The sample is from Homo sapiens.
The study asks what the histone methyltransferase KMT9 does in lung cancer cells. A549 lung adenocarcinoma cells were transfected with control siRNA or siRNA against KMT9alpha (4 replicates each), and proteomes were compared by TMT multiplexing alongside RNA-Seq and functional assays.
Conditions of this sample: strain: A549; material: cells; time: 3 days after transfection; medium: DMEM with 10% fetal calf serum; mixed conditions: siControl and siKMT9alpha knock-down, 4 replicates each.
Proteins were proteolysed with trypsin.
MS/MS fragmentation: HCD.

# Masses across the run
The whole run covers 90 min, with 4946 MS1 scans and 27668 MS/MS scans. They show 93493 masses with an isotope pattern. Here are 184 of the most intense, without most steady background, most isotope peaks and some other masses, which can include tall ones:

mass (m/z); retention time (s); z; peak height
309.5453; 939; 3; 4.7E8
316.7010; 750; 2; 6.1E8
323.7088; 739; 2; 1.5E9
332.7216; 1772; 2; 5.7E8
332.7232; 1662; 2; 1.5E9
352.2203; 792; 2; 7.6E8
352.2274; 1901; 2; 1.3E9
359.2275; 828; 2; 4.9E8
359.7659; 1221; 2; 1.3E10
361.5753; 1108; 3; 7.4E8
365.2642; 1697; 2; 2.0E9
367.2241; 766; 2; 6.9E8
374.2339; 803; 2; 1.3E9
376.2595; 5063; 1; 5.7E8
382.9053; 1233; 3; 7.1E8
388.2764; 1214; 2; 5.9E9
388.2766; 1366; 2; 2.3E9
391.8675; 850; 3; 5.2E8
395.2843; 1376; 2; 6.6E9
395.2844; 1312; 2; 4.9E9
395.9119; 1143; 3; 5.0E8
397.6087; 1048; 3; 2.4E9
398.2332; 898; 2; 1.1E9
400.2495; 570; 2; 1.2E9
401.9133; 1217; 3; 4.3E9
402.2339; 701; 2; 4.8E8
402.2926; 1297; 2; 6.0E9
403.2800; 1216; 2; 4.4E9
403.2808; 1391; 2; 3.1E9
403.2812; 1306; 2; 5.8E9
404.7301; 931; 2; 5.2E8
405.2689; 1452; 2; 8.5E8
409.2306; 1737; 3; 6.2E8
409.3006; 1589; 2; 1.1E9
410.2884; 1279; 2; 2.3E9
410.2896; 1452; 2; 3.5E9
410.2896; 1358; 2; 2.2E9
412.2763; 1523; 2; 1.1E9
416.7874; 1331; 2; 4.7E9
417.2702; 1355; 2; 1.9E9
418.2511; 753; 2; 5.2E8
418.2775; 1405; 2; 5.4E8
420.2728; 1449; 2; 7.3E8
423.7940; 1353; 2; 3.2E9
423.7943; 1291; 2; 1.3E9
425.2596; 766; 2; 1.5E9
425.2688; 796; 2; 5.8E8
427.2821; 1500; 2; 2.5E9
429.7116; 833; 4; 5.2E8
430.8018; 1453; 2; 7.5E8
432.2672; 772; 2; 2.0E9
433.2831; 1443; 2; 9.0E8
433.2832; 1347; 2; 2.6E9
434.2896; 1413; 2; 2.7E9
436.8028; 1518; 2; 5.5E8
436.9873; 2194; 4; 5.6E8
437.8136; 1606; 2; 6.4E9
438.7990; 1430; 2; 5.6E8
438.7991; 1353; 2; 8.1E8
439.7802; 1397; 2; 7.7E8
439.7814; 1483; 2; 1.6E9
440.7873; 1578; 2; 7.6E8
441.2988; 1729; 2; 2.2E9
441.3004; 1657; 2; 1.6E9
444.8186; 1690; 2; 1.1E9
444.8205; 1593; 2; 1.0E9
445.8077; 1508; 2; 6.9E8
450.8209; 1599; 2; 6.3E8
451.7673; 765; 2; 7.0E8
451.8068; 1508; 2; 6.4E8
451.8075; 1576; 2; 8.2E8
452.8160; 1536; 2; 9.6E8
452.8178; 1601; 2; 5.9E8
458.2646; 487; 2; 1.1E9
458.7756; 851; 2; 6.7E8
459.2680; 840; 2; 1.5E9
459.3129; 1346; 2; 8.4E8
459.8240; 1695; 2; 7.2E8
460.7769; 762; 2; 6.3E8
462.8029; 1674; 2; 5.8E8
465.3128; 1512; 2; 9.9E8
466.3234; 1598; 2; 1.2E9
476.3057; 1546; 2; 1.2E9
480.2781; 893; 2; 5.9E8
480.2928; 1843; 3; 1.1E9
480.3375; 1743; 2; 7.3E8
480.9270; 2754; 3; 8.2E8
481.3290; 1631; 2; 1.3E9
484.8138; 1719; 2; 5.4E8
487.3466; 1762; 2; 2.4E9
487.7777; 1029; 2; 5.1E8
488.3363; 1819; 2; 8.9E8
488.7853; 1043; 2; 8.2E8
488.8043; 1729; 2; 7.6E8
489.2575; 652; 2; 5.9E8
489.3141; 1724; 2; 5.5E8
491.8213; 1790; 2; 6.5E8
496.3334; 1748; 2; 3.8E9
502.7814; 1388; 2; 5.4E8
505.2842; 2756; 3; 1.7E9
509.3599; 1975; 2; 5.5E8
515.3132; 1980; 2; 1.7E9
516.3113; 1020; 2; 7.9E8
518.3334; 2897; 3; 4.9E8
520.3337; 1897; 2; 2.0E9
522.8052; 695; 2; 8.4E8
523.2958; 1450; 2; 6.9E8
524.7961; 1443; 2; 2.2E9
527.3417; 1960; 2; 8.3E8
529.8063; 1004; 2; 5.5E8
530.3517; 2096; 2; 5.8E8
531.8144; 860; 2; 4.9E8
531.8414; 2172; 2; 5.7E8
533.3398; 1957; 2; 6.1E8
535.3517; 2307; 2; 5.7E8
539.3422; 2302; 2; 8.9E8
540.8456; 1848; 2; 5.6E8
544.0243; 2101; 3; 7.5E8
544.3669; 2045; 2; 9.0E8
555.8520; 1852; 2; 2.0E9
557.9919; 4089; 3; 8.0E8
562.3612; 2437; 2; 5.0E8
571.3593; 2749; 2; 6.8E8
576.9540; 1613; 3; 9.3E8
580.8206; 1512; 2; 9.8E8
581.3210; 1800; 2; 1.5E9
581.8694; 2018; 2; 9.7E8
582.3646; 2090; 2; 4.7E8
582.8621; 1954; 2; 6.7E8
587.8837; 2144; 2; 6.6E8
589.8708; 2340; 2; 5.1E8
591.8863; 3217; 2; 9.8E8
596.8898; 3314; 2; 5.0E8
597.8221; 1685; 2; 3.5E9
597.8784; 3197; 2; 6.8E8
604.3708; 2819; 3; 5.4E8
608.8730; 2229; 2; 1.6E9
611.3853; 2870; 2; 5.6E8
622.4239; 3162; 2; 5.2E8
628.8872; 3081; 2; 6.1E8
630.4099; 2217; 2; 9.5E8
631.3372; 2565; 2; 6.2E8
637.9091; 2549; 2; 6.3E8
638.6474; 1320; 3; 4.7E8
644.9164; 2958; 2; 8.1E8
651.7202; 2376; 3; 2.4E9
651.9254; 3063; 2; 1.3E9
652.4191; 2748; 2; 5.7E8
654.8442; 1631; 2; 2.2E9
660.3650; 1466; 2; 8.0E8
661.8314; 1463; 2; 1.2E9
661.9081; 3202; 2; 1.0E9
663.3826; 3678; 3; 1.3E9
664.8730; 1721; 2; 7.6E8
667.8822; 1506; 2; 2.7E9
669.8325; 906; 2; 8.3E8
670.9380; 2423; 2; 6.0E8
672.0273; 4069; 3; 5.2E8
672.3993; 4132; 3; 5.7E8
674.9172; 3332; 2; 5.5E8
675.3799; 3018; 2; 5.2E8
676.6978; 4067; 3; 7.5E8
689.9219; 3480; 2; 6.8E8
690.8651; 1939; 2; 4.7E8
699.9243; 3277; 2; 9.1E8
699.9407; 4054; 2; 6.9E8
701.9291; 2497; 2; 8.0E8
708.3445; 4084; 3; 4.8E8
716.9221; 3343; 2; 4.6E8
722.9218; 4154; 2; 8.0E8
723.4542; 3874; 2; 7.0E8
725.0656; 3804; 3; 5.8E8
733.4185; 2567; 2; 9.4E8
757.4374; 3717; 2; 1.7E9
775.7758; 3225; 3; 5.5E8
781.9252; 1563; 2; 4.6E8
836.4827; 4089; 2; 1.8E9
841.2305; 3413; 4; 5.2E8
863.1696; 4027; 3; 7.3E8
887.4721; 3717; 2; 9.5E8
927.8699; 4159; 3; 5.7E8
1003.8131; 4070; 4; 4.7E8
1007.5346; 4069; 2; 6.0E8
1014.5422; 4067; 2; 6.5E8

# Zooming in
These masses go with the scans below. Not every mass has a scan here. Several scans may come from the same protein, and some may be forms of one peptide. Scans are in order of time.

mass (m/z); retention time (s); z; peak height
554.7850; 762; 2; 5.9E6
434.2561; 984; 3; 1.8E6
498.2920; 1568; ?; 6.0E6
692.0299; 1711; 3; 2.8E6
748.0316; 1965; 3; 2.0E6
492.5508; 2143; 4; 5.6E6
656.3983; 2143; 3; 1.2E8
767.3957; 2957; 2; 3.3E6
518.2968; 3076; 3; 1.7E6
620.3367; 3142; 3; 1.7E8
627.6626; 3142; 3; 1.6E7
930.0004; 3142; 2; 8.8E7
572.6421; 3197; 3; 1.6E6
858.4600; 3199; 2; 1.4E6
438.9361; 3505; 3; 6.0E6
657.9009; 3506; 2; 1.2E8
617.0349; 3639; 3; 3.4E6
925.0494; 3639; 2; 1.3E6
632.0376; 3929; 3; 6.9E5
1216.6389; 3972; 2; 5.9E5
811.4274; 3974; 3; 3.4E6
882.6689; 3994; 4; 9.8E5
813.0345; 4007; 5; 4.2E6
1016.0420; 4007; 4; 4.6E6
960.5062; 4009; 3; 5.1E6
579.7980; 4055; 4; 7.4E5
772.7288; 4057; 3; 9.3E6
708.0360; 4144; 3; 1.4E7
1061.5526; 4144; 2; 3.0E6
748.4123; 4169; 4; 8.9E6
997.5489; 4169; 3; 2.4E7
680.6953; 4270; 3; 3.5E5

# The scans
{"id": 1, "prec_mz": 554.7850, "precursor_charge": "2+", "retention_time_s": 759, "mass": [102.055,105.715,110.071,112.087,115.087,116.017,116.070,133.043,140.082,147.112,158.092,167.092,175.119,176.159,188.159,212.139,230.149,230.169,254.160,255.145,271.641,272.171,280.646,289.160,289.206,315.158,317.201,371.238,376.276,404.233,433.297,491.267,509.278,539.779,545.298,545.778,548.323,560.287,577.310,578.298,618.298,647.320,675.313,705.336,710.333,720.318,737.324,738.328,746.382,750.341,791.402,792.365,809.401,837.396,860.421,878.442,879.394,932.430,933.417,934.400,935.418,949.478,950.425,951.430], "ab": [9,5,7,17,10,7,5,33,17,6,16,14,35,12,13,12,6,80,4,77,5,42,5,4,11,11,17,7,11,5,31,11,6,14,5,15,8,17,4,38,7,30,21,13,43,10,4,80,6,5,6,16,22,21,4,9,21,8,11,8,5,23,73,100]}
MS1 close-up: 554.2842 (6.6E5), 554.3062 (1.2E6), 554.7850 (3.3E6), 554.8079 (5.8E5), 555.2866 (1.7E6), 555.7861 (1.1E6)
Assigned peaks: 738.328 = b5, 230.169 = tag ion, 255.145 = y2-NH3, 710.333 = a5, 272.171 = y2, 578.298 = b4, 175.119 = y1, 133.043 = imm(C(cam)), 809.401 = a6, 837.396 = b6, 112.087 = imm(R-NH3), 317.201 = b1, 560.287 = b4-H2O, 158.092 = y1-NH3, 792.365 = y7, 545.778 = parent-H2O++, 705.336 = y6, 491.267 = b3, 289.206 = a1, 720.318 = b5-H2O, 371.238 = y3, 618.298 = y5, 404.233 = b2, 254.160 = y2-H2O
Call: [+229.1629]-SSSSC[+57.0215]VPR - 99%
Protein: Phosphofurin acidic cluster sorting protein 1 (PACS1, Q6VY07)

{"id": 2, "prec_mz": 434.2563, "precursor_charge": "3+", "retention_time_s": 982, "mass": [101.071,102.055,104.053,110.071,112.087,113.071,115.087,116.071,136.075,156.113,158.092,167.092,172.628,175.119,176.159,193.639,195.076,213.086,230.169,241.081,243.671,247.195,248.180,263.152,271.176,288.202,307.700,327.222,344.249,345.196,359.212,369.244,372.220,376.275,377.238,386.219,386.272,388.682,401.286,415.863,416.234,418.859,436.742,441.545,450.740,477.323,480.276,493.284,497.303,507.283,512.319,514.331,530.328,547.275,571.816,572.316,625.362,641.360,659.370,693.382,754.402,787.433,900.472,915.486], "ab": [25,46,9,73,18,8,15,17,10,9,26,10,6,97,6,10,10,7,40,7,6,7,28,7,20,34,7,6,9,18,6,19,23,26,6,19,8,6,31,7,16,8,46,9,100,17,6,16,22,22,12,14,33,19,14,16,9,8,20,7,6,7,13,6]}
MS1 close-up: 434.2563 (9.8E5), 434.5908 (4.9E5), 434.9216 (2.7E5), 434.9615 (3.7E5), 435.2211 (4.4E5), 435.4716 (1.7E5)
Assigned peaks: 450.740 = b5++, 175.119 = y1, 102.055 = imm(E), 230.169 = tag ion, 288.202 = y2, 530.328 = y4, 401.286 = y3, 158.092 = y1-NH3, 101.071 = imm(Q), 497.303 = b2-NH3, 507.283 = b6++, 271.176 = y2-NH3, 659.370 = y5, 386.219 = b4++, 112.087 = imm(R-NH3), 514.331 = b2, 900.472 = b5, 512.319 = y4-H2O, 193.639 = b1++, 625.362 = b3-NH3, 641.360 = y5-H2O, 386.272 = b1, 787.433 = y6, 915.486 = y7, 754.402 = b4-NH3
Call: [+229.1629]-RQQEEILR - 99%
Protein: GRB10-interacting GYF protein 2 (GIGYF2, Q6Y7W6)

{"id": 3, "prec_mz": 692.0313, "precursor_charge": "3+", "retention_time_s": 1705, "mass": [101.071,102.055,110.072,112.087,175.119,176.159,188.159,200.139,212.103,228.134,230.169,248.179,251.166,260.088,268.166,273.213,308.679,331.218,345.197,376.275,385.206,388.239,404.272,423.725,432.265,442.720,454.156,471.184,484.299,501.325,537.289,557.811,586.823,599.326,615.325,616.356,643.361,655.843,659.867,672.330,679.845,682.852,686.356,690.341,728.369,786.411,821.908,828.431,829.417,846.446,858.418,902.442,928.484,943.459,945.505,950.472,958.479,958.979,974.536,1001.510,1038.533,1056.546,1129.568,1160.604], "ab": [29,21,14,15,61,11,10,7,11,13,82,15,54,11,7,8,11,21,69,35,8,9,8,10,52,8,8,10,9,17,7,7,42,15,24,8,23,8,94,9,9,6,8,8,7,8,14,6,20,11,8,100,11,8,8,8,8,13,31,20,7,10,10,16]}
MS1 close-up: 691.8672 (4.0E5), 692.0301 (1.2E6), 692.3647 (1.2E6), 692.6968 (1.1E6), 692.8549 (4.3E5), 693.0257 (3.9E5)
Assigned peaks: 902.442 = b7, 230.169 = tag ion, 175.119 = y1, 251.166 = y4++, 432.265 = b2, 586.823 = y10++, 101.071 = imm(Q), 643.361 = b4, 331.218 = b1, 102.055 = imm(E), 1001.510 = b8, 829.417 = y7-NH3, 501.325 = y4, 112.087 = imm(R-NH3), 599.326 = y5-NH3, 821.908 = y15++, 228.134 = internal VQ, 928.484 = y8-NH3, 308.679 = y5++, 212.103 = internal PN, 846.446 = y7, 260.088 = internal SGD, 1129.568 = b9, 1056.546 = y9-NH3, 471.184 = internal PNSGD, 423.725 = y7++, 484.299 = y4-NH3, 616.356 = y5, 945.505 = y8, 404.272 = a2, 686.356 = parent-NH3+++, 728.369 = y6-NH3, 537.289 = y9++, 200.139 = internal VQ-CO, 828.431 = y7-H2O
Call: [+229.1629]-TTPNSGDVQVTEDAVRR - 99%
Protein: General transcription factor IIF subunit 1 (GTF2F1, P35269)

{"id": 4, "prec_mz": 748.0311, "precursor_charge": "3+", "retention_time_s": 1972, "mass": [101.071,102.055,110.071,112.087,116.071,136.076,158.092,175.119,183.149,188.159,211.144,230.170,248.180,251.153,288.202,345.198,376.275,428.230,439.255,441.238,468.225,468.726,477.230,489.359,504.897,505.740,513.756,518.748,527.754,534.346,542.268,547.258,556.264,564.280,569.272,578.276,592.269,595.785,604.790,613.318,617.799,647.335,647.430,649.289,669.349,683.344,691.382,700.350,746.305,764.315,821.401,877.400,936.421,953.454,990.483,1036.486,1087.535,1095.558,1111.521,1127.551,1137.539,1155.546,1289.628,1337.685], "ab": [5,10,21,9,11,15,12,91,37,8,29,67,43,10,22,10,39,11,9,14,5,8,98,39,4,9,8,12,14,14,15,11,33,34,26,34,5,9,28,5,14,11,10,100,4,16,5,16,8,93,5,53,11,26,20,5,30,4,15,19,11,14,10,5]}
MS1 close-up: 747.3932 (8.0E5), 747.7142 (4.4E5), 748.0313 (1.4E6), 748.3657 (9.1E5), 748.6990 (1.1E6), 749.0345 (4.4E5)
Assigned peaks: 649.289 = y6, 477.230 = b6++, 764.315 = y7, 175.119 = y1, 230.170 = tag ion, 877.400 = y8, 183.149 = internal PL-CO, 578.276 = b8++, 1087.535 = y10, 211.144 = internal PL, 953.454 = b6, 569.272 = b8-H2O++, 990.483 = y9, 1127.551 = a8, 683.344 = b10++, 136.076 = imm(Y), 527.754 = b7++, 1155.546 = b8, 617.799 = b9-H2O++, 518.748 = b7-H2O++, 158.092 = y1-NH3, 1137.539 = b8-H2O, 936.421 = b6-NH3, 647.335 = b3-NH3, 251.153 = b2++, 345.198 = b1, 1289.628 = y12, 439.255 = internal PLLN[+0.9840], 112.087 = imm(R-NH3), 746.305 = y7-H2O, 592.269 = y5, 821.401 = b5-NH3, 101.071 = imm(Q), 468.225 = b6-H2O++, 1036.486 = b7-H2O
Call: [+229.1629]-DRYSSDTTPLLN[+0.9840]GSSQDR - 99%
Protein: Golgi SNAP receptor complex member 1 (GOSR1, O95249)

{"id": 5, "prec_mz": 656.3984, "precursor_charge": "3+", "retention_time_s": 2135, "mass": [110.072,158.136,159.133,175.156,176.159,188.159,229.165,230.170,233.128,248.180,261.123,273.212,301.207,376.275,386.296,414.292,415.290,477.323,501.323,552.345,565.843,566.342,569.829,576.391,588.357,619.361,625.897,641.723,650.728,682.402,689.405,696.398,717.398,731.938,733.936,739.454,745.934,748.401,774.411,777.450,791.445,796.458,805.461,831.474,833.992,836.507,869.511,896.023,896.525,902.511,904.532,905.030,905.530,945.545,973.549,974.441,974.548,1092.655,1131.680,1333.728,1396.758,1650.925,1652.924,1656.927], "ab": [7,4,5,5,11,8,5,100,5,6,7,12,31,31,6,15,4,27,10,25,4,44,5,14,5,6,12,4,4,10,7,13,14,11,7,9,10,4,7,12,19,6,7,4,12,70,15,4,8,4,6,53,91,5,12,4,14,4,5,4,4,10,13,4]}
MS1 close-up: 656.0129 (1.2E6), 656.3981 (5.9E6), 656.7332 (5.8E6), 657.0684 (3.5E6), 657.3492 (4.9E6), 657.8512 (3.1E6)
Assigned peaks: 230.170 = tag ion, 836.507 = y5, 566.342 = b7++, 376.275 = y1, 301.207 = b1, 477.323 = y2, 414.292 = b2, 576.391 = y3, 717.398 = b5, 696.398 = b9++, 273.212 = a1, 625.897 = y7++, 777.450 = y10++, 833.992 = y11++, 745.934 = b10++, 501.323 = b3, 739.454 = y4, 689.405 = a5, 774.411 = b6, 733.936 = y9++, 261.123 = internal PY, 796.458 = b11++, 386.296 = a2, 233.128 = internal PY-CO, 588.357 = b4, 1131.680 = b7, 415.290 = internal GK[+229.1629], 650.728 = parent-NH3+++
Call: [+229.1629]-ALSSEGK[+229.1629]PYVTK[+229.1629] - 99%
Protein: Spectrin alpha chain, non-erythrocytic 1 (SPTAN1, Q13813)

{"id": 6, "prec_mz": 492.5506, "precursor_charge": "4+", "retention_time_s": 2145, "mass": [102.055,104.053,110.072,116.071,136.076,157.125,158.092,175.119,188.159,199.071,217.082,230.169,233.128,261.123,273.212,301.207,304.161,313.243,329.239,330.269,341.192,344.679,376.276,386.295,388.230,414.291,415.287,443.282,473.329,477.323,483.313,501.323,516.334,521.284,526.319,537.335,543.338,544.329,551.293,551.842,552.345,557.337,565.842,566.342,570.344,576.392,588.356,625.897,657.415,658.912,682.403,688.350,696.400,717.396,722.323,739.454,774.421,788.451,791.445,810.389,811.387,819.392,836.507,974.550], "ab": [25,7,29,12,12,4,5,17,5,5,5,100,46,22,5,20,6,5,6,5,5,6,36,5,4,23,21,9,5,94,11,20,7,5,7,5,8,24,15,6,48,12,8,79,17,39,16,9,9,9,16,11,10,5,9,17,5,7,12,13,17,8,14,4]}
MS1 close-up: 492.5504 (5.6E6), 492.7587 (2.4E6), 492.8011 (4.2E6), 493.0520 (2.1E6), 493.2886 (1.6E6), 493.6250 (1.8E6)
The same neutral mass as scan 5, at another charge and at about the same time. Shared peaks include scan 5's b7++, b9++, y1, y2, y3, y4, y5 and y7++.
Assigned peaks: 230.169 = tag ion, 477.323 = y2, 566.342 = b7++, 233.128 = internal PY-CO, 576.392 = y3, 376.276 = y1, 102.055 = imm(E), 544.329 = internal EGK[+229.1629], 414.291 = b2, 261.123 = internal PY, 415.287 = internal GK[+229.1629], 501.323 = b3, 301.207 = b1, 570.344 = b4-H2O, 739.454 = y4, 588.356 = b4, 836.507 = y5, 557.337 = b7-H2O++, 136.076 = imm(Y), 483.313 = b3-H2O, 696.400 = b9++, 625.897 = y7++, 526.319 = internal EGK[+229.1629]-H2O, 774.421 = b6, 386.295 = a2, 199.071 = internal SE-H2O, 273.212 = a1, 717.396 = b5, 473.329 = a3, 217.082 = internal SE
Call: [+229.1629]-ALSSEGK[+229.1629]PYVTK[+229.1629] - 99%
Protein: Spectrin alpha chain, non-erythrocytic 1 (SPTAN1, Q13813)

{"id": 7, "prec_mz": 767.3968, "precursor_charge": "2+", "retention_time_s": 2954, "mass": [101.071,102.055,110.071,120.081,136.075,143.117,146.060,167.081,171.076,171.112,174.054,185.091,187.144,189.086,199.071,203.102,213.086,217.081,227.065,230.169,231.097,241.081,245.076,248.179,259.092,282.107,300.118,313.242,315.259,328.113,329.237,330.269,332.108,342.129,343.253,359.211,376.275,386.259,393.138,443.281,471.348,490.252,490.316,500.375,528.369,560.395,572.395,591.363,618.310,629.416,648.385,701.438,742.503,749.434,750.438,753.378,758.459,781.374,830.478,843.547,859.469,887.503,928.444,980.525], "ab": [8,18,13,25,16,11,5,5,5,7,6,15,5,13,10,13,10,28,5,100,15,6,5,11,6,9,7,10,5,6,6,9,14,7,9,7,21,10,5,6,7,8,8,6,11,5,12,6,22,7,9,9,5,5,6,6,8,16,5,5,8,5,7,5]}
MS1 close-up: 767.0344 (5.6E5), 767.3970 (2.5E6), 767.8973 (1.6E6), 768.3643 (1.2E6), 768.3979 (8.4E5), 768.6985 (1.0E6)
Assigned peaks: nothing assigned
Call: no confident match

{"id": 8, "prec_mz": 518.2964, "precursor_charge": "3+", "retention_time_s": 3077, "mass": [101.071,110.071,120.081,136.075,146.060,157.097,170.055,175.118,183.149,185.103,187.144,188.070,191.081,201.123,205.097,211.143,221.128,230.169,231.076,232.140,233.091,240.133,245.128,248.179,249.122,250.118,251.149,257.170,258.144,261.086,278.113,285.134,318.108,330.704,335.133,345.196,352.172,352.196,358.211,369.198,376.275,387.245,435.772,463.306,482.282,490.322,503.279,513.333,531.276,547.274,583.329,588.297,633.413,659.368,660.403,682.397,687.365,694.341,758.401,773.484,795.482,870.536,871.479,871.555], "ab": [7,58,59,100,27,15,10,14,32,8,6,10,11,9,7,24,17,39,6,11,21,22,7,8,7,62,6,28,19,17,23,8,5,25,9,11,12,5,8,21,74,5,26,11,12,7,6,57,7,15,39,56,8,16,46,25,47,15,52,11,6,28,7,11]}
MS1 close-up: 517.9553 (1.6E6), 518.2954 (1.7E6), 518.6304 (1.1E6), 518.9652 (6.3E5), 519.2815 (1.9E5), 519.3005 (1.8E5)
Assigned peaks: 110.071 = imm(H), 588.297 = b3, 758.401 = b5, 687.365 = b4, 583.329 = y5, 230.169 = tag ion, 682.397 = y6, 369.198 = y3, 659.368 = a4, 175.118 = y1, 482.282 = y4, 352.172 = y3-NH3, 232.140 = y2, 345.196 = b1, 185.103 = y3++, 871.479 = b6, 531.276 = b2, 795.482 = y7, 503.279 = a2, 352.196 = internal TLH
Call: [+229.1629]-DWGVALVTLHGR - 99%
Protein: tRNA-dihydrouridine(47) synthase [NAD(P)(+)]-like (DUS3L, Q96G46)

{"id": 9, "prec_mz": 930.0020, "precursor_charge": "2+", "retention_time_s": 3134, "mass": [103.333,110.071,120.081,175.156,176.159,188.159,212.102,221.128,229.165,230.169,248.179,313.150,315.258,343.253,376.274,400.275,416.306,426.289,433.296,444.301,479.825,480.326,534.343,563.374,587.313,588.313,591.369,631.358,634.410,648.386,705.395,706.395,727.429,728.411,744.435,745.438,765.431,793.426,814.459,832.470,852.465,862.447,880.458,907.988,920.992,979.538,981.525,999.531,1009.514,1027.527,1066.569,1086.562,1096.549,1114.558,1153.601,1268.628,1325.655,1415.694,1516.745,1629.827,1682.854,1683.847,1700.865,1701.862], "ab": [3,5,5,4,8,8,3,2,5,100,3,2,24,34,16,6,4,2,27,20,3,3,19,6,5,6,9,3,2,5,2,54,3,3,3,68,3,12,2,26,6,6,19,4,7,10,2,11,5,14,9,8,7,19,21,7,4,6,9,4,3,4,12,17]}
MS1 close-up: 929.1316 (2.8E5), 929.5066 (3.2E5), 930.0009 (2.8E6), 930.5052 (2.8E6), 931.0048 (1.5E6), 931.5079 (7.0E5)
Assigned peaks: 230.169 = tag ion, 745.438 = y5, 706.395 = b4, 343.253 = b1, 433.296 = y2, 832.470 = y6, 315.258 = a1, 1153.601 = y9, 444.301 = b2, 880.458 = b6, 534.343 = y3, 1114.558 = b8, 376.274 = y1, 1027.527 = b7, 793.426 = b5, 999.531 = a7, 979.538 = y7, 1066.569 = y8, 1516.745 = y12, 591.369 = b3, 1086.562 = a8, 1268.628 = y10, 920.992 = parent-H2O++, 1096.549 = b8-H2O, 563.374 = a3, 852.465 = a6, 862.447 = b6-H2O, 1415.694 = y11, 648.386 = y4, 120.081 = imm(F), 1009.514 = b7-H2O, 1325.655 = b10, 416.306 = a2, 727.429 = y5-H2O, 728.411 = y5-NH3, 631.358 = y4-NH3, 212.102 = internal PN, 765.431 = a5, 313.150 = internal PNT, 426.289 = b2-H2O, 814.459 = y6-H2O
Call: [+229.1629]-LTFDSSFSPNTGK[+229.1629] - 99%
Protein: Non-selective voltage-gated ion channel VDAC1 (VDAC1, P21796)

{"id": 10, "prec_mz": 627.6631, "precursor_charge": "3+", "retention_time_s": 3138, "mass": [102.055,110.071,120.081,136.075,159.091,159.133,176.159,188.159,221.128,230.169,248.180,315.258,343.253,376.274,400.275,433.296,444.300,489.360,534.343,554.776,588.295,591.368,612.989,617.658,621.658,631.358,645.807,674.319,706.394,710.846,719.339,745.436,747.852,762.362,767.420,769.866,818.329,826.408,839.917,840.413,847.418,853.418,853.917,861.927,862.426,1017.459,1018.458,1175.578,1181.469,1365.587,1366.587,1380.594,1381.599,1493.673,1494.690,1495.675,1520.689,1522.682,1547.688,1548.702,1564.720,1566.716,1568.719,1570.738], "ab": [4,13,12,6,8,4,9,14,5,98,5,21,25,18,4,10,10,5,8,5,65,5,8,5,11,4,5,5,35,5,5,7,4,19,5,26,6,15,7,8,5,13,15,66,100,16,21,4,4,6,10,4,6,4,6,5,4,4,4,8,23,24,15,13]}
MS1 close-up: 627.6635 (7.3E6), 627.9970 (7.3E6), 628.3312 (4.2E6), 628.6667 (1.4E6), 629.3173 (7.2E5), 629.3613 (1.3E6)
Assigned peaks: nothing assigned
Call: not identified

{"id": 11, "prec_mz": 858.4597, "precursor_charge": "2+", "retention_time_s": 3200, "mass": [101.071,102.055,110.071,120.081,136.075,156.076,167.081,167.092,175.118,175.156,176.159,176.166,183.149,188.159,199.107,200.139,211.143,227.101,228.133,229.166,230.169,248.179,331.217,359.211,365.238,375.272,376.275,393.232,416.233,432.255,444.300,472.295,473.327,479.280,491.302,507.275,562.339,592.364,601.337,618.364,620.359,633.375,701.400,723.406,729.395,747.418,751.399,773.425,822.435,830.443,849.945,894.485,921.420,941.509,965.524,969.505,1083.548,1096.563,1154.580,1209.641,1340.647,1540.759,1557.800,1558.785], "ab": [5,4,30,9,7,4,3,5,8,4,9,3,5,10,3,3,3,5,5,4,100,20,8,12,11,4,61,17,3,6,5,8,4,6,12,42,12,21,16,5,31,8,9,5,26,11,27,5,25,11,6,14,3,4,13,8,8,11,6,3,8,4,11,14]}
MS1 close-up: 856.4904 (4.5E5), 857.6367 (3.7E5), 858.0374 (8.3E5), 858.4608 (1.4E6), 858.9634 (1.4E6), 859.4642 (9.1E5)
Assigned peaks: 230.169 = tag ion, 376.275 = y1, 507.275 = b2, 620.359 = b3, 751.399 = b4, 822.435 = b5, 592.364 = a3, 393.232 = b1, 894.485 = y6, 965.524 = y7, 491.302 = y2, 562.339 = y3, 1096.563 = y8, 365.238 = a1, 747.418 = y5, 120.081 = imm(F), 969.505 = b6, 1340.647 = b10, 1083.548 = b7, 633.375 = y4, 136.075 = imm(Y), 479.280 = a2, 849.945 = parent-NH3++, 1154.580 = b8, 723.406 = a4, 228.133 = internal NI, 941.509 = a6, 1209.641 = y9, 200.139 = internal NI-CO
Call: [+229.1629]-YNIMAFNAADK[+229.1629] - 99%
Protein: General transcription factor IIF subunit 1 (GTF2F1, P35269)

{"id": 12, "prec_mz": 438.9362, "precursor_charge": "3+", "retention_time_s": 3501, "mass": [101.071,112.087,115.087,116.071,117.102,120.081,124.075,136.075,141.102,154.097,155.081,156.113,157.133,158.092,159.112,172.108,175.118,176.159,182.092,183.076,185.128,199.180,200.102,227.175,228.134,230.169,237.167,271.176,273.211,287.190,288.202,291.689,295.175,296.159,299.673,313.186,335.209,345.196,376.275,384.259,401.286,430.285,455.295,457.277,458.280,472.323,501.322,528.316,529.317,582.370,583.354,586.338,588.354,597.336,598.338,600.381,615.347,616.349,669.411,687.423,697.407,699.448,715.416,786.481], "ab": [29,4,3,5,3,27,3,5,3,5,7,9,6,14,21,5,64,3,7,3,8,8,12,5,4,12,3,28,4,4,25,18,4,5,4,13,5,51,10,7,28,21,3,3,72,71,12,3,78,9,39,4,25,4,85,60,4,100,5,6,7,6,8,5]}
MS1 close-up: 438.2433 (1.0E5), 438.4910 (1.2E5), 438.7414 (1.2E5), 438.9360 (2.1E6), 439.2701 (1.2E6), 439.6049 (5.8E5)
Assigned peaks: 616.349 = b4, 598.338 = b4-H2O, 529.317 = b3, 458.280 = b2, 472.323 = y4, 175.118 = y1, 600.381 = y5, 345.196 = b1, 583.354 = y5-NH3, 101.071 = imm(Q), 271.176 = y2-NH3, 401.286 = y3, 588.354 = a4, 288.202 = y2, 430.285 = a2, 158.092 = y1-NH3, 313.186 = internal QAL, 230.169 = tag ion, 501.322 = a3, 200.102 = internal QA, 185.128 = internal LA, 199.180 = internal LL-CO, 715.416 = b5, 697.407 = b5-H2O, 384.259 = y3-NH3, 699.448 = y6, 687.423 = a5, 157.133 = internal LA-CO, 172.108 = internal QA-CO, 227.175 = internal LL, 786.481 = y7, 112.087 = imm(R-NH3), 228.134 = internal VQ, 455.295 = y4-NH3
Call: [+229.1629]-DLASVQALLR - 99%
Protein: Spectrin alpha chain, non-erythrocytic 1 (SPTAN1, Q13813)

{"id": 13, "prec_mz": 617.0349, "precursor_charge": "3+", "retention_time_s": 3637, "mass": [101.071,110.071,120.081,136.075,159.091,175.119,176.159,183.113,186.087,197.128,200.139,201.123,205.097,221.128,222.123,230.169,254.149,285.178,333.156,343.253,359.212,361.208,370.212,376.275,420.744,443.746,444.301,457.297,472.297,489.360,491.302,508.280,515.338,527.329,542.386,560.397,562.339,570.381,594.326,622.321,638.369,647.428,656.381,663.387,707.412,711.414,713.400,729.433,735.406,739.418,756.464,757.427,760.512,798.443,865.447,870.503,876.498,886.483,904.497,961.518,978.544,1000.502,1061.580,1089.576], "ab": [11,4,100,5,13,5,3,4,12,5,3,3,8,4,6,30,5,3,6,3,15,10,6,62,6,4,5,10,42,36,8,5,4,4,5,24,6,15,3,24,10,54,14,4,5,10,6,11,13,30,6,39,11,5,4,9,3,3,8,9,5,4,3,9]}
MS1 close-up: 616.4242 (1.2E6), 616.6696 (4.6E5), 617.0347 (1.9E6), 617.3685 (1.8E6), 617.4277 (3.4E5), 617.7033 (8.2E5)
Assigned peaks: 120.081 = imm(F), 376.275 = y1, 647.428 = y4, 472.297 = b2, 757.427 = b5, 489.360 = y2, 230.169 = tag ion, 739.418 = b5-H2O, 560.397 = y3, 359.212 = b1, 656.381 = b4, 186.087 = internal GQ, 760.512 = y5, 729.433 = a5, 101.071 = imm(Q), 638.369 = b4-H2O, 961.518 = b7, 1089.576 = b8, 205.097 = internal FG, 904.497 = b6, 333.156 = internal FGQ, 542.386 = y3-H2O, 444.301 = a2, 183.113 = internal LS-H2O, 1061.580 = a8, 201.123 = internal LS, 876.498 = a6, 886.483 = b6-H2O
Call: [+229.1629]-ELPSTFGQLSALK[+229.1629] - 99%
Protein: Leucine-rich repeat-containing protein 57 (LRRC57, Q8N9N7)

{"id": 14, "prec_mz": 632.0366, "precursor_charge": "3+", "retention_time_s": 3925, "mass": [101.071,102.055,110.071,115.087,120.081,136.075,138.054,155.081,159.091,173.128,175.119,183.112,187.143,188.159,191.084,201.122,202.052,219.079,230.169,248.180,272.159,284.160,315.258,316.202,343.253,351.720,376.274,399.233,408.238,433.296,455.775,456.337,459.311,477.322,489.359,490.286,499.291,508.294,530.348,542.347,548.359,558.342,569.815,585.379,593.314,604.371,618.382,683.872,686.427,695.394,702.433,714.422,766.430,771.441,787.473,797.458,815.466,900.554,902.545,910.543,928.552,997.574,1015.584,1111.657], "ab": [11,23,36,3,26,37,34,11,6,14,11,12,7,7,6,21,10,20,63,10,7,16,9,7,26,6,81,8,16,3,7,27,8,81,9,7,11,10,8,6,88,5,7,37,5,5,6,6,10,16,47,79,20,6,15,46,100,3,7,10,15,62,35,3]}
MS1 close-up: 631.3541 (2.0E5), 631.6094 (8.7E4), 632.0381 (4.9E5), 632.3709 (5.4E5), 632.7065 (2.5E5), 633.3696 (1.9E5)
Assigned peaks: 815.466 = b5, 548.359 = y3, 376.274 = y1, 477.322 = y2, 714.422 = b4, 230.169 = tag ion, 997.574 = b7-H2O, 702.433 = y5-CH4SO, 797.458 = b5-H2O, 585.379 = b3, 1015.584 = b7, 456.337 = b2, 343.253 = b1, 102.055 = imm(E), 201.122 = internal IS, 766.430 = y5, 219.079 = internal AM[+15.9949], 695.394 = y4, 928.552 = b6, 787.473 = a5, 173.128 = internal IS-CO, 183.112 = internal IS-H2O, 686.427 = a4, 910.543 = b6-H2O, 315.258 = a1, 459.311 = y2-H2O, 530.348 = y3-H2O, 272.159 = internal SIA, 902.545 = y7-CH4SO, 191.084 = internal AM[+15.9949]-CO, 900.554 = a6
Call: [+229.1629]-LIEETISIAM[+15.9949]ATK[+229.1629] - 99%
Protein: Golgi SNAP receptor complex member 1 (GOSR1, O95249)

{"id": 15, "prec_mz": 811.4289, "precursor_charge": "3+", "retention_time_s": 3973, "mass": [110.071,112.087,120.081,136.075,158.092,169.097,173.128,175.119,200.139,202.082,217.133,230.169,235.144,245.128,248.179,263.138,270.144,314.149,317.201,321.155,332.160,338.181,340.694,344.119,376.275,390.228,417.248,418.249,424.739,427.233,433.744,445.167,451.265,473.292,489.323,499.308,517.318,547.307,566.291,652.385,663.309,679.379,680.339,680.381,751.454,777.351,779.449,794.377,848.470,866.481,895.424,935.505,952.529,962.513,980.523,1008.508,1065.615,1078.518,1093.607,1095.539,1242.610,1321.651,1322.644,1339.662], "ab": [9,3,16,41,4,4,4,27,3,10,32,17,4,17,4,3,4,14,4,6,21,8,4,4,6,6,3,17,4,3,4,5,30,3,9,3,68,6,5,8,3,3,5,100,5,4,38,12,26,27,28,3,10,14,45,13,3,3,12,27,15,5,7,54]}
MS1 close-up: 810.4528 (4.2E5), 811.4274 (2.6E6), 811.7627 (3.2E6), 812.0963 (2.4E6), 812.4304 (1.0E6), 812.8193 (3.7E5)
Assigned peaks: 680.381 = b4, 517.318 = b3, 1339.662 = y11, 980.523 = b7, 136.075 = imm(Y), 779.449 = b5, 217.133 = internal PF-CO, 451.265 = y3, 895.424 = y7, 1095.539 = y9, 175.119 = y1, 866.481 = b6, 848.470 = b6-H2O, 332.160 = y5-NH3++, 245.128 = internal PF, 418.249 = b2, 230.169 = tag ion, 120.081 = imm(F), 1242.610 = y10, 962.513 = b7-H2O, 1008.508 = y8, 794.377 = y6, 1093.607 = b8, 202.082 = internal SN, 952.529 = a7, 489.323 = a3, 652.385 = a4, 338.181 = y2, 1322.644 = y11-NH3, 321.155 = y2-NH3, 566.291 = y4, 1321.651 = y11-H2O, 751.454 = a5, 445.167 = internal TNND, 680.339 = y5, 158.092 = y1-NH3, 317.201 = b1, 344.119 = internal NND, 235.144 = internal VY-CO, 777.351 = y6-NH3, 1078.518 = y9-NH3, 499.308 = b3-H2O, 1065.615 = a8, 112.087 = imm(R-NH3), 263.138 = internal VY, 663.309 = y5-NH3
Call: [+229.1629]-STVYVSNLPFSLTNNDLYR - 99%
Protein: Zinc finger CCHC-type and RNA-binding motif-containing protein 1 (ZCRB1, Q8TBF4)

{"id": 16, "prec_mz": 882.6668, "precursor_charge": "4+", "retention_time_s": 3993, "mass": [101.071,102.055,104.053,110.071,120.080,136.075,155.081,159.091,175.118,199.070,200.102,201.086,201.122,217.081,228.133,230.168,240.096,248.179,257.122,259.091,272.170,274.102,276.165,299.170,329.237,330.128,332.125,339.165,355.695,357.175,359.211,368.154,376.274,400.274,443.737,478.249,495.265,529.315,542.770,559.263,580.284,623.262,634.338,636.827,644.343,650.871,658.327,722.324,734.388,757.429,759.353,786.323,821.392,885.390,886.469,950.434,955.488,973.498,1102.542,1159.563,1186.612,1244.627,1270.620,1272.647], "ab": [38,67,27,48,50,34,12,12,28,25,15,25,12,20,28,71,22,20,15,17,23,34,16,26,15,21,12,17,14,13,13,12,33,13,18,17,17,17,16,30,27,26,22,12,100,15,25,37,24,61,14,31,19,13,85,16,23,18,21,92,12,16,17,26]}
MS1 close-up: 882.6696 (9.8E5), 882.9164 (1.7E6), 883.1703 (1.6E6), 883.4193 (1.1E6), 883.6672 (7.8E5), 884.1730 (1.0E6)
Assigned peaks: 644.343 = b4, 1159.563 = b9, 886.469 = b6, 230.168 = tag ion, 102.055 = imm(E), 757.429 = b5, 101.071 = imm(Q), 722.324 = y6-CH4SO, 136.075 = imm(Y), 274.102 = internal SEG, 786.323 = y6, 559.263 = y5-CH4SO, 175.118 = y1, 104.053 = imm(M), 1272.647 = b10, 623.262 = y5, 299.170 = internal VQA, 272.170 = y2, 955.488 = b7-H2O, 330.128 = internal AEE, 1102.542 = b8, 821.392 = y7-CH4SO, 973.498 = b7, 529.315 = b3, 339.165 = internal EVQ-H2O, 950.434 = y8-CH4SO, 329.237 = b1, 400.274 = b2, 885.390 = y7, 357.175 = internal EVQ, 332.125 = internal MAE
Call: [+229.1629]-VAEDLESEGLMAEEVQAVQQQEVYGM[+15.9949]M[+15.9949]PR - 99%
Protein: Spectrin alpha chain, non-erythrocytic 1 (SPTAN1, Q13813)

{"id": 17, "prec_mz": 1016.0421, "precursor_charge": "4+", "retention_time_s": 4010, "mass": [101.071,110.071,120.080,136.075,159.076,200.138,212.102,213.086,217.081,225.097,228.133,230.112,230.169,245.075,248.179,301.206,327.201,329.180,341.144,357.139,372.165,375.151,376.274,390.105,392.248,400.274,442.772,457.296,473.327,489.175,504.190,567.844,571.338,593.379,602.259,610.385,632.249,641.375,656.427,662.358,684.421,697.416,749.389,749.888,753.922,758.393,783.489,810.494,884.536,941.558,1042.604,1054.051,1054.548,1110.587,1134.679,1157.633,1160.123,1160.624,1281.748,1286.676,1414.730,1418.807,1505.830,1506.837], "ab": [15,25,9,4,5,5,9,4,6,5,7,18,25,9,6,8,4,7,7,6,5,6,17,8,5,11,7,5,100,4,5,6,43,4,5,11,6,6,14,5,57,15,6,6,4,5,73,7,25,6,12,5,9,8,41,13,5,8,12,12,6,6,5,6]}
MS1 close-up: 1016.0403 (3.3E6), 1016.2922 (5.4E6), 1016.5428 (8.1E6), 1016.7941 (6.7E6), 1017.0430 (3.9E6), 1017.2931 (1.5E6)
Assigned peaks: 473.327 = y2, 783.489 = b6, 684.421 = b5, 571.338 = b4, 1134.679 = y8, 230.169 = tag ion, 110.071 = imm(H), 884.536 = b7, 230.112 = internal QT, 376.274 = y1, 101.071 = imm(Q), 697.416 = y4, 656.427 = a5, 1157.633 = b10, 1286.676 = b11, 1281.748 = y9, 1042.604 = b9, 610.385 = y3, 400.274 = b2, 120.080 = imm(F), 245.075 = internal DE, 212.102 = internal PN, 1054.548 = y16++ isotope, 1160.624 = y18++ isotope, 390.105 = internal NC[+57.0215]D, 1110.587 = y17++, 301.206 = b1, 329.180 = internal TQV, 228.133 = internal NI, 810.494 = y5, 375.151 = internal TGTD, 217.081 = internal TD, 941.558 = b8, 1414.730 = b12, 1418.807 = y10, 641.375 = y9++, 567.844 = y8++, 1506.837 = y11 isotope, 200.138 = internal NI-CO, 225.097 = internal SH, 1160.123 = y18++, 372.165 = internal SHF, 1505.830 = y11, 159.076 = internal TG, 457.296 = b3, 1054.051 = y16++, 662.358 = internal PNLLSH, 489.175 = internal NC[+57.0215]DV, 327.201 = internal NIV
Call: [+229.1629]-AVGNIVTGTDEQTQVVLNC[+57.0215]DVLSHFPNLLSHPK[+229.1629] - 99%
Protein: Importin subunit alpha-4 (KPNA3, O00505)

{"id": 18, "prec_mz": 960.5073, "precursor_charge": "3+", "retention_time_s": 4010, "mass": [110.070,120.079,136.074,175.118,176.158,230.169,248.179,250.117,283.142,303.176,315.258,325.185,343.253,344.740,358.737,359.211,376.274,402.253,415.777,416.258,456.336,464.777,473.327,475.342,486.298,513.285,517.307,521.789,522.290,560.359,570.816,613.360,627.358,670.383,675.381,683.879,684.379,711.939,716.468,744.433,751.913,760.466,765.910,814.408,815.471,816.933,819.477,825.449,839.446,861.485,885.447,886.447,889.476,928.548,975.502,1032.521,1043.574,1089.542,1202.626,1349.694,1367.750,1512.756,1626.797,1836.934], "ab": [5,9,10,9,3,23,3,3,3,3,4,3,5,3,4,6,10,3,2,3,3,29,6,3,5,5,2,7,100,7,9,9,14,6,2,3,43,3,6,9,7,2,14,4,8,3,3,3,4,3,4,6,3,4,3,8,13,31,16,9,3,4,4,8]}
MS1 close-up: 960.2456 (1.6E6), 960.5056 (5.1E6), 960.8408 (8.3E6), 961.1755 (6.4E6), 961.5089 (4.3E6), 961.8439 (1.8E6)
Assigned peaks: 522.290 = b5++, 684.379 = b8++, 1089.542 = y12, 464.777 = b4++, 230.169 = tag ion, 1202.626 = y13, 627.358 = b7++, 765.910 = b9++, 1043.574 = b5, 136.074 = imm(Y), 1349.694 = y14, 175.118 = y1, 744.433 = y8, 613.360 = y6-NH3, 120.079 = imm(F), 570.816 = b6++, 1032.521 = y11, 1836.934 = y18, 815.471 = y9, 670.383 = y7-NH3, 359.211 = b1, 716.468 = b2, 513.285 = b5-H2O++, 358.737 = b2++, 1512.756 = y15, 839.446 = b10++, 928.548 = b4, 1626.797 = y16, 303.176 = y3, 416.258 = y4, 1367.750 = b8, 975.502 = y10, 325.185 = internal PLN, 675.381 = b8-H2O++, 517.307 = y5
Call: [+229.1629]-EK[+229.1629]PDDPLNYFLGGC[+57.0215]AGGLTLGAR - 99%
Protein: NADH dehydrogenase [ubiquinone] 1 alpha subcomplex subunit 11 (NDUFA11, Q86Y39)

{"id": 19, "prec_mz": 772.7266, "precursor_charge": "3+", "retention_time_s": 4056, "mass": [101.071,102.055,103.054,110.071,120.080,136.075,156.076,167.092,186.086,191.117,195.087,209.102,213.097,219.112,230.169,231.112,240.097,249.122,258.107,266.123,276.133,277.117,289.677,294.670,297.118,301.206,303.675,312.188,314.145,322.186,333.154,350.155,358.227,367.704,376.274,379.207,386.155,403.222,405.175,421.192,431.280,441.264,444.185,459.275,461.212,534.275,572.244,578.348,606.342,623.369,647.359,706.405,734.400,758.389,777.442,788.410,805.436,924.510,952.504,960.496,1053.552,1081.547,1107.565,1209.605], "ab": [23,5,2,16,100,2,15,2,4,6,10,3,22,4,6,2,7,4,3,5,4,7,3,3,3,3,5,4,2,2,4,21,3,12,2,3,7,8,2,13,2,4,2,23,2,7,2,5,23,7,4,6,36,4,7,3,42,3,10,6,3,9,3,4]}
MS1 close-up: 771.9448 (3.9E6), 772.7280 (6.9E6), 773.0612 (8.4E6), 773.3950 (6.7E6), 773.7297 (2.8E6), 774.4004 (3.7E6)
Assigned peaks: 120.080 = imm(F), 805.436 = b6, 734.400 = b5, 101.071 = imm(Q), 606.342 = b4, 459.275 = b3, 213.097 = y2, 350.155 = y3, 110.071 = imm(H), 156.076 = y1, 421.192 = y4, 952.504 = b7, 195.087 = y2-H2O, 1081.547 = b8, 534.275 = y5, 277.117 = internal FE, 777.442 = a6, 240.097 = internal EQ-H2O, 706.405 = a5, 230.169 = tag ion, 960.496 = y9, 191.117 = internal AF-CO, 578.348 = a4, 102.055 = imm(E), 266.123 = internal AHG, 186.086 = internal GQ, 647.359 = y6, 276.133 = internal FQ, 441.264 = b3-H2O, 249.122 = internal TF, 219.112 = internal AF, 1209.605 = b9, 333.154 = internal QFG, 758.389 = y7-NH3, 258.107 = internal EQ, 209.102 = internal AH, 924.510 = a7, 1107.565 = y10, 301.206 = b1, 1053.552 = a8, 358.227 = b2, 379.207 = internal LAHG, 788.410 = b6-NH3, 231.112 = internal TF-H2O, 405.175 = internal FEQ, 461.212 = internal QFGQ, 314.145 = internal GQQ, 431.280 = a3, 322.186 = internal LAH
Call: [+229.1629]-AGTFQAFEQFGQQLLAHGH - 99%
Protein: Spectrin alpha chain, non-erythrocytic 1 (SPTAN1, Q13813)

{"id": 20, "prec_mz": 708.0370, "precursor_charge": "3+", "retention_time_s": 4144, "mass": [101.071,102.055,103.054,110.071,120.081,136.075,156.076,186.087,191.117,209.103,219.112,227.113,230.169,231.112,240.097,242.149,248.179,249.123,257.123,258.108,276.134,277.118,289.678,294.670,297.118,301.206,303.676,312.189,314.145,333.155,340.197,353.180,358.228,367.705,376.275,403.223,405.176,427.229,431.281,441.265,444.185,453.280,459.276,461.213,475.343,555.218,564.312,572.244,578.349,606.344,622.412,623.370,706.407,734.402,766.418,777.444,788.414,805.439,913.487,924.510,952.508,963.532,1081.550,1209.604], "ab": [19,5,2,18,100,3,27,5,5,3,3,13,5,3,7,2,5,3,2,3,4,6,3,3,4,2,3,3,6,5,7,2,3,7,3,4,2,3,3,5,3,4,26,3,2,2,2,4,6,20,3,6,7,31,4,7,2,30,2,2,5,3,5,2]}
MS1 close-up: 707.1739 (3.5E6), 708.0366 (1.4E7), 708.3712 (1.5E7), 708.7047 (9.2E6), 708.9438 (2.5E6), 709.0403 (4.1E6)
Against scan 19, this peptide measures about 194.07 Da lighter. Recurring here: scan 19's b3, b4, b5, b6, b7, b8, b9 and y1. Moved by the same mass: that scan's y6 to 453.280 (y4 here), y9 to 766.418 (y7 here), y10 to 913.487 (y8 here).
Assigned peaks: 120.081 = imm(F), 734.402 = b5, 805.439 = b6, 156.076 = y1, 459.276 = b3, 606.344 = b4, 101.071 = imm(Q), 110.071 = imm(H), 227.113 = y2, 340.197 = y3, 240.097 = internal EQ-H2O, 706.407 = a5, 777.444 = a6, 277.118 = internal FE, 314.145 = internal GQQ, 578.349 = a4, 102.055 = imm(E), 441.265 = b3-H2O, 1081.550 = b8, 333.155 = internal QFG, 186.087 = internal GQ, 952.508 = b7, 230.169 = tag ion, 191.117 = internal AF-CO, 766.418 = y7, 276.134 = internal FQ, 453.280 = y4, 249.123 = internal TF, 461.213 = internal QFGQ, 209.103 = y2-H2O, 219.112 = internal AF, 427.229 = internal GQQL, 431.281 = a3, 358.228 = b2, 258.108 = internal EQ, 231.112 = internal TF-H2O, 301.206 = b1, 924.510 = a7, 242.149 = internal QL, 564.312 = y5-NH3, 405.176 = internal FEQ, 913.487 = y8, 257.123 = internal QQ, 788.414 = b6-NH3, 1209.604 = b9
Call: [+229.1629]-AGTFQAFEQFGQQLLAH - 99%
Protein: Spectrin alpha chain, non-erythrocytic 1 (SPTAN1, Q13813)

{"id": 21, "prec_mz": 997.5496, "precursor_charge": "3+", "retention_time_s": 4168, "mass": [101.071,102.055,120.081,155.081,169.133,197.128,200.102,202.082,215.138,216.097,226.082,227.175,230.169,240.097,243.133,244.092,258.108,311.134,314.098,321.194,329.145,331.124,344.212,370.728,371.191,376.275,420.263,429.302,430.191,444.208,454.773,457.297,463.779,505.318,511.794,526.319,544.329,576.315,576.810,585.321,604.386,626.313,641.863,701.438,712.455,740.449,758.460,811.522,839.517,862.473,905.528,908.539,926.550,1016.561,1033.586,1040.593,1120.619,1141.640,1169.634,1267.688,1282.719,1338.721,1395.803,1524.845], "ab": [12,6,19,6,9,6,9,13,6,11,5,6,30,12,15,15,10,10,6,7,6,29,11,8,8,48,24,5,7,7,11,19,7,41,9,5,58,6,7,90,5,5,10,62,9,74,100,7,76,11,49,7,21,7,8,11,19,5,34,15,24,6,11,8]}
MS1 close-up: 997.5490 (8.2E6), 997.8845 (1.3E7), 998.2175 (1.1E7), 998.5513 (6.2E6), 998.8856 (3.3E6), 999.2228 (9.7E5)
Assigned peaks: 758.460 = y5, 839.517 = b6, 740.449 = b5, 701.438 = y4, 544.329 = b3, 905.528 = y6, 376.275 = y1, 505.318 = y2, 1169.634 = b9, 230.169 = tag ion, 331.124 = internal SNE, 1282.719 = b10, 926.550 = b7, 120.081 = imm(F), 457.297 = b2, 1120.619 = y8, 243.133 = internal EL, 1267.688 = y9, 244.092 = internal NE, 202.082 = internal SN, 101.071 = imm(Q), 240.097 = internal EQ-H2O, 216.097 = internal SQ, 344.212 = b1, 1395.803 = b11, 1040.593 = b8, 258.108 = internal EQ, 311.134 = internal EQA-H2O, 712.455 = a5, 169.133 = internal PV-CO, 200.102 = internal QA, 1524.845 = b12, 371.191 = internal LEQ, 370.728 = y5-H2O++, 1033.586 = y7, 1016.561 = y7-NH3, 430.191 = internal VSNE, 908.539 = b7-H2O, 811.522 = a6, 444.208 = internal SNEL, 329.145 = internal EQA, 1338.721 = y10, 227.175 = internal LL, 197.128 = internal PV, 215.138 = internal EL-CO, 102.055 = imm(E), 155.081 = internal GP, 626.313 = internal PVVSNE, 429.302 = a2, 1141.640 = a9, 604.386 = y3, 526.319 = b3-H2O, 226.082 = internal NE-H2O
Call: [+229.1629]-NLSPVVSNELLEQAFSQFGPVEK[+229.1629] - 99%
Protein: Paraspeckle component 1 (PSPC1, Q8WXF1)

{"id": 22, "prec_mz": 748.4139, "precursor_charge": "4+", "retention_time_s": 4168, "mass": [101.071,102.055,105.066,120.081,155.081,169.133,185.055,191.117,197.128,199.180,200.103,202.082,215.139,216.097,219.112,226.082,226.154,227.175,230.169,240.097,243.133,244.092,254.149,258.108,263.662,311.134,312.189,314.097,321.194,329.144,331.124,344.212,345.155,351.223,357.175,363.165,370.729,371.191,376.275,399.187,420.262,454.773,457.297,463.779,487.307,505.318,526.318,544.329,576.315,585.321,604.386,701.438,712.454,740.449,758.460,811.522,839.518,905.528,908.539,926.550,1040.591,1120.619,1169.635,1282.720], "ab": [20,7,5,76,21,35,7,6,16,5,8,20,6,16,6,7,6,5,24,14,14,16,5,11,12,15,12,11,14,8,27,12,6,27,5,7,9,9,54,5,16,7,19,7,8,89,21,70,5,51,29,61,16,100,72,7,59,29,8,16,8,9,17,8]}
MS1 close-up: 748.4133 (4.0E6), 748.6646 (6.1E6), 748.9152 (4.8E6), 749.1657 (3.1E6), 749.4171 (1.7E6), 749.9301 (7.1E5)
The same neutral mass as scan 21, in a different charge state and at about the same time. The peaks in common include scan 21's b10, y1, y2, y3, y4, y5, y6 and y8.
Assigned peaks: 740.449 = b5, 505.318 = y2, 120.081 = imm(F), 758.460 = y5, 544.329 = b3, 701.438 = y4, 839.518 = b6, 376.275 = y1, 169.133 = internal PV-CO, 604.386 = y3, 905.528 = y6, 351.223 = y4++, 331.124 = internal SNE, 230.169 = tag ion, 526.318 = b3-H2O, 155.081 = internal GP, 202.082 = internal SN, 101.071 = imm(Q), 457.297 = b2, 1169.635 = b9, 712.454 = a5, 197.128 = internal PV, 216.097 = internal SQ, 244.092 = internal NE, 926.550 = b7, 311.134 = internal EQA-H2O, 243.133 = internal EL, 240.097 = internal EQ-H2O, 344.212 = b1, 258.108 = internal EQ, 370.729 = y5-H2O++, 1120.619 = y8, 371.191 = internal LEQ, 329.144 = internal EQA, 487.307 = y2-H2O, 200.103 = internal QA, 1282.720 = b10, 908.539 = b7-H2O, 1040.591 = b8, 102.055 = imm(E), 226.082 = internal NE-H2O, 811.522 = a6, 363.165 = internal FSQ, 219.112 = internal AF, 191.117 = internal AF-CO, 215.139 = internal EL-CO, 345.155 = internal FSQ-H2O, 254.149 = internal GPV, 199.180 = internal LL-CO, 357.175 = internal NEL, 227.175 = internal LL
Call: [+229.1629]-NLSPVVSNELLEQAFSQFGPVEK[+229.1629] - 99%
Protein: Paraspeckle component 1 (PSPC1, Q8WXF1)

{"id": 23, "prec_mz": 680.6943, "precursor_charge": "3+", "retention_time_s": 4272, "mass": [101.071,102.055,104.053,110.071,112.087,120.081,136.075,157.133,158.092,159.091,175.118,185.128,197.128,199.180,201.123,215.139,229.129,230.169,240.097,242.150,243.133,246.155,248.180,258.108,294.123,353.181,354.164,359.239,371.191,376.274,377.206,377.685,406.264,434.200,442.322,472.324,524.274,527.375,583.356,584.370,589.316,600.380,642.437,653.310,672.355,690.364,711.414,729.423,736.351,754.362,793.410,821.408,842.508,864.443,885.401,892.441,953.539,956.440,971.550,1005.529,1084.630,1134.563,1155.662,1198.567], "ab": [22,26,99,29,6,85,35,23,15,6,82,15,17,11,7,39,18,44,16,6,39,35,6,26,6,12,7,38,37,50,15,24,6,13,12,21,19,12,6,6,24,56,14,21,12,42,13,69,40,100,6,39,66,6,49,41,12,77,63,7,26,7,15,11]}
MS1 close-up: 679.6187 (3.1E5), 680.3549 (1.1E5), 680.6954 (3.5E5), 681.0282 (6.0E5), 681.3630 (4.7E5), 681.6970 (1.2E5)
Assigned peaks: 754.362 = b4, 104.053 = imm(M), 120.081 = imm(F), 175.118 = y1, 956.440 = b6, 729.423 = y6, 842.508 = y7, 971.550 = y8, 600.380 = y5, 885.401 = b5, 230.169 = tag ion, 690.364 = b4-CH4SO, 892.441 = b6-CH4SO, 736.351 = b4-H2O, 821.408 = b5-CH4SO, 243.133 = internal IE, 215.139 = internal IE-CO, 359.239 = y3, 371.191 = internal IEQ, 246.155 = y2, 102.055 = imm(E), 258.108 = internal EQ, 1084.630 = y9, 589.316 = b3-CH4SO, 157.133 = internal AI-CO, 101.071 = imm(Q), 653.310 = b3, 472.324 = y4, 524.274 = b2, 229.129 = y2-NH3, 240.097 = internal EQ-H2O, 1155.662 = y10, 185.128 = internal AI, 377.206 = b1, 158.092 = y1-NH3, 711.414 = y6-H2O, 953.539 = y8-H2O, 353.181 = internal IEQ-H2O, 1198.567 = b8, 1134.563 = b8-CH4SO, 1005.529 = b7-CH4SO, 583.356 = y5-NH3, 112.087 = imm(R-NH3), 242.150 = internal QL
Call: [+229.1629]-M[+15.9949]FETMAIEIEQLLAR - 99%
Protein: Golgi SNAP receptor complex member 1 (GOSR1, O95249)

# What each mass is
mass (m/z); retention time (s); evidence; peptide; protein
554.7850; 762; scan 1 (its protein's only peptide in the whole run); [+229.1629]-SSSSC[+57.0215]VPR; PACS1 (rests on one peptide)
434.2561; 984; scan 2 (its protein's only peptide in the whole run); [+229.1629]-RQQEEILR; GIGYF2 (rests on one peptide)
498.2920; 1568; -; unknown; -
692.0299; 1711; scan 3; [+229.1629]-TTPNSGDVQVTEDAVRR; GTF2F1
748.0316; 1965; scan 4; [+229.1629]-DRYSSDTTPLLN[+0.9840]GSSQDR; GOSR1
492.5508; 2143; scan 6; [+229.1629]-ALSSEGK[+229.1629]PYVTK[+229.1629]; SPTAN1
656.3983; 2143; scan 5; [+229.1629]-ALSSEGK[+229.1629]PYVTK[+229.1629]; SPTAN1
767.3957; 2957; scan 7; unknown; -
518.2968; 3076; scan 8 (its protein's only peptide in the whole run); [+229.1629]-DWGVALVTLHGR; DUS3L (rests on one peptide)
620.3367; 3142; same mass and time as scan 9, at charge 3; [+229.1629]-LTFDSSFSPNTGK[+229.1629]; VDAC1
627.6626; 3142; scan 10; unknown; -
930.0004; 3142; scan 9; [+229.1629]-LTFDSSFSPNTGK[+229.1629]; VDAC1
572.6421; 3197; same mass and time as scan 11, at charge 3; [+229.1629]-YNIMAFNAADK[+229.1629]; GTF2F1
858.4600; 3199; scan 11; [+229.1629]-YNIMAFNAADK[+229.1629]; GTF2F1
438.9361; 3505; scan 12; [+229.1629]-DLASVQALLR; SPTAN1
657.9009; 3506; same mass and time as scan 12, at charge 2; [+229.1629]-DLASVQALLR; SPTAN1
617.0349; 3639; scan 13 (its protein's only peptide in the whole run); [+229.1629]-ELPSTFGQLSALK[+229.1629]; LRRC57 (rests on one peptide)
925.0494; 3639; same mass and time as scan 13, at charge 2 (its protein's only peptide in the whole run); [+229.1629]-ELPSTFGQLSALK[+229.1629]; LRRC57 (rests on one peptide)
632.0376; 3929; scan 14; [+229.1629]-LIEETISIAM[+15.9949]ATK[+229.1629]; GOSR1
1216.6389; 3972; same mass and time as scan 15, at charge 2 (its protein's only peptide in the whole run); [+229.1629]-STVYVSNLPFSLTNNDLYR; ZCRB1 (rests on one peptide)
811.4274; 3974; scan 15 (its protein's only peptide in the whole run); [+229.1629]-STVYVSNLPFSLTNNDLYR; ZCRB1 (rests on one peptide)
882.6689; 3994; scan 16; [+229.1629]-VAEDLESEGLMAEEVQAVQQQEVYGM[+15.9949]M[+15.9949]PR; SPTAN1
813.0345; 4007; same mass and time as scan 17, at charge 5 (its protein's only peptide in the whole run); [+229.1629]-AVGNIVTGTDEQTQVVLNC[+57.0215]DVLSHFPNLLSHPK[+229.1629]; KPNA3 (rests on one peptide)
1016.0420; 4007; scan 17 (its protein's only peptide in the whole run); [+229.1629]-AVGNIVTGTDEQTQVVLNC[+57.0215]DVLSHFPNLLSHPK[+229.1629]; KPNA3 (rests on one peptide)
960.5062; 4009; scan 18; [+229.1629]-EK[+229.1629]PDDPLNYFLGGC[+57.0215]AGGLTLGAR; NDUFA11
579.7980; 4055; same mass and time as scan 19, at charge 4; [+229.1629]-AGTFQAFEQFGQQLLAHGH; SPTAN1
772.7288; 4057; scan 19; [+229.1629]-AGTFQAFEQFGQQLLAHGH; SPTAN1
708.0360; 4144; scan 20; [+229.1629]-AGTFQAFEQFGQQLLAH; SPTAN1
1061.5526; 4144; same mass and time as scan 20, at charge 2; [+229.1629]-AGTFQAFEQFGQQLLAH; SPTAN1
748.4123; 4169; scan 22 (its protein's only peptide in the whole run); [+229.1629]-NLSPVVSNELLEQAFSQFGPVEK[+229.1629]; PSPC1 (rests on one peptide)
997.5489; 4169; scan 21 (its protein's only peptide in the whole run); [+229.1629]-NLSPVVSNELLEQAFSQFGPVEK[+229.1629]; PSPC1 (rests on one peptide)
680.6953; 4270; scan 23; [+229.1629]-M[+15.9949]FETMAIEIEQLLAR; GOSR1

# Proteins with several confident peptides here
- Scans 3 and 11: 2 peptides of General transcription factor IIF subunit 1 (GTF2F1, P35269). These scans cover residues 26-36 and 445-461 of its 517 residues.
- Scans 4, 14 and 23: 3 peptides of Golgi SNAP receptor complex member 1 (GOSR1, O95249). These scans cover residues 48-80 and 176-188 of its 250 residues.
- Scans 5, 6, 12, 16, 19 and 20: 5 peptides of Spectrin alpha chain, non-erythrocytic 1 (SPTAN1, Q13813). These scans cover residues 286-295, 1153-1181, 1392-1410 and 2415-2426 of its 2472 residues.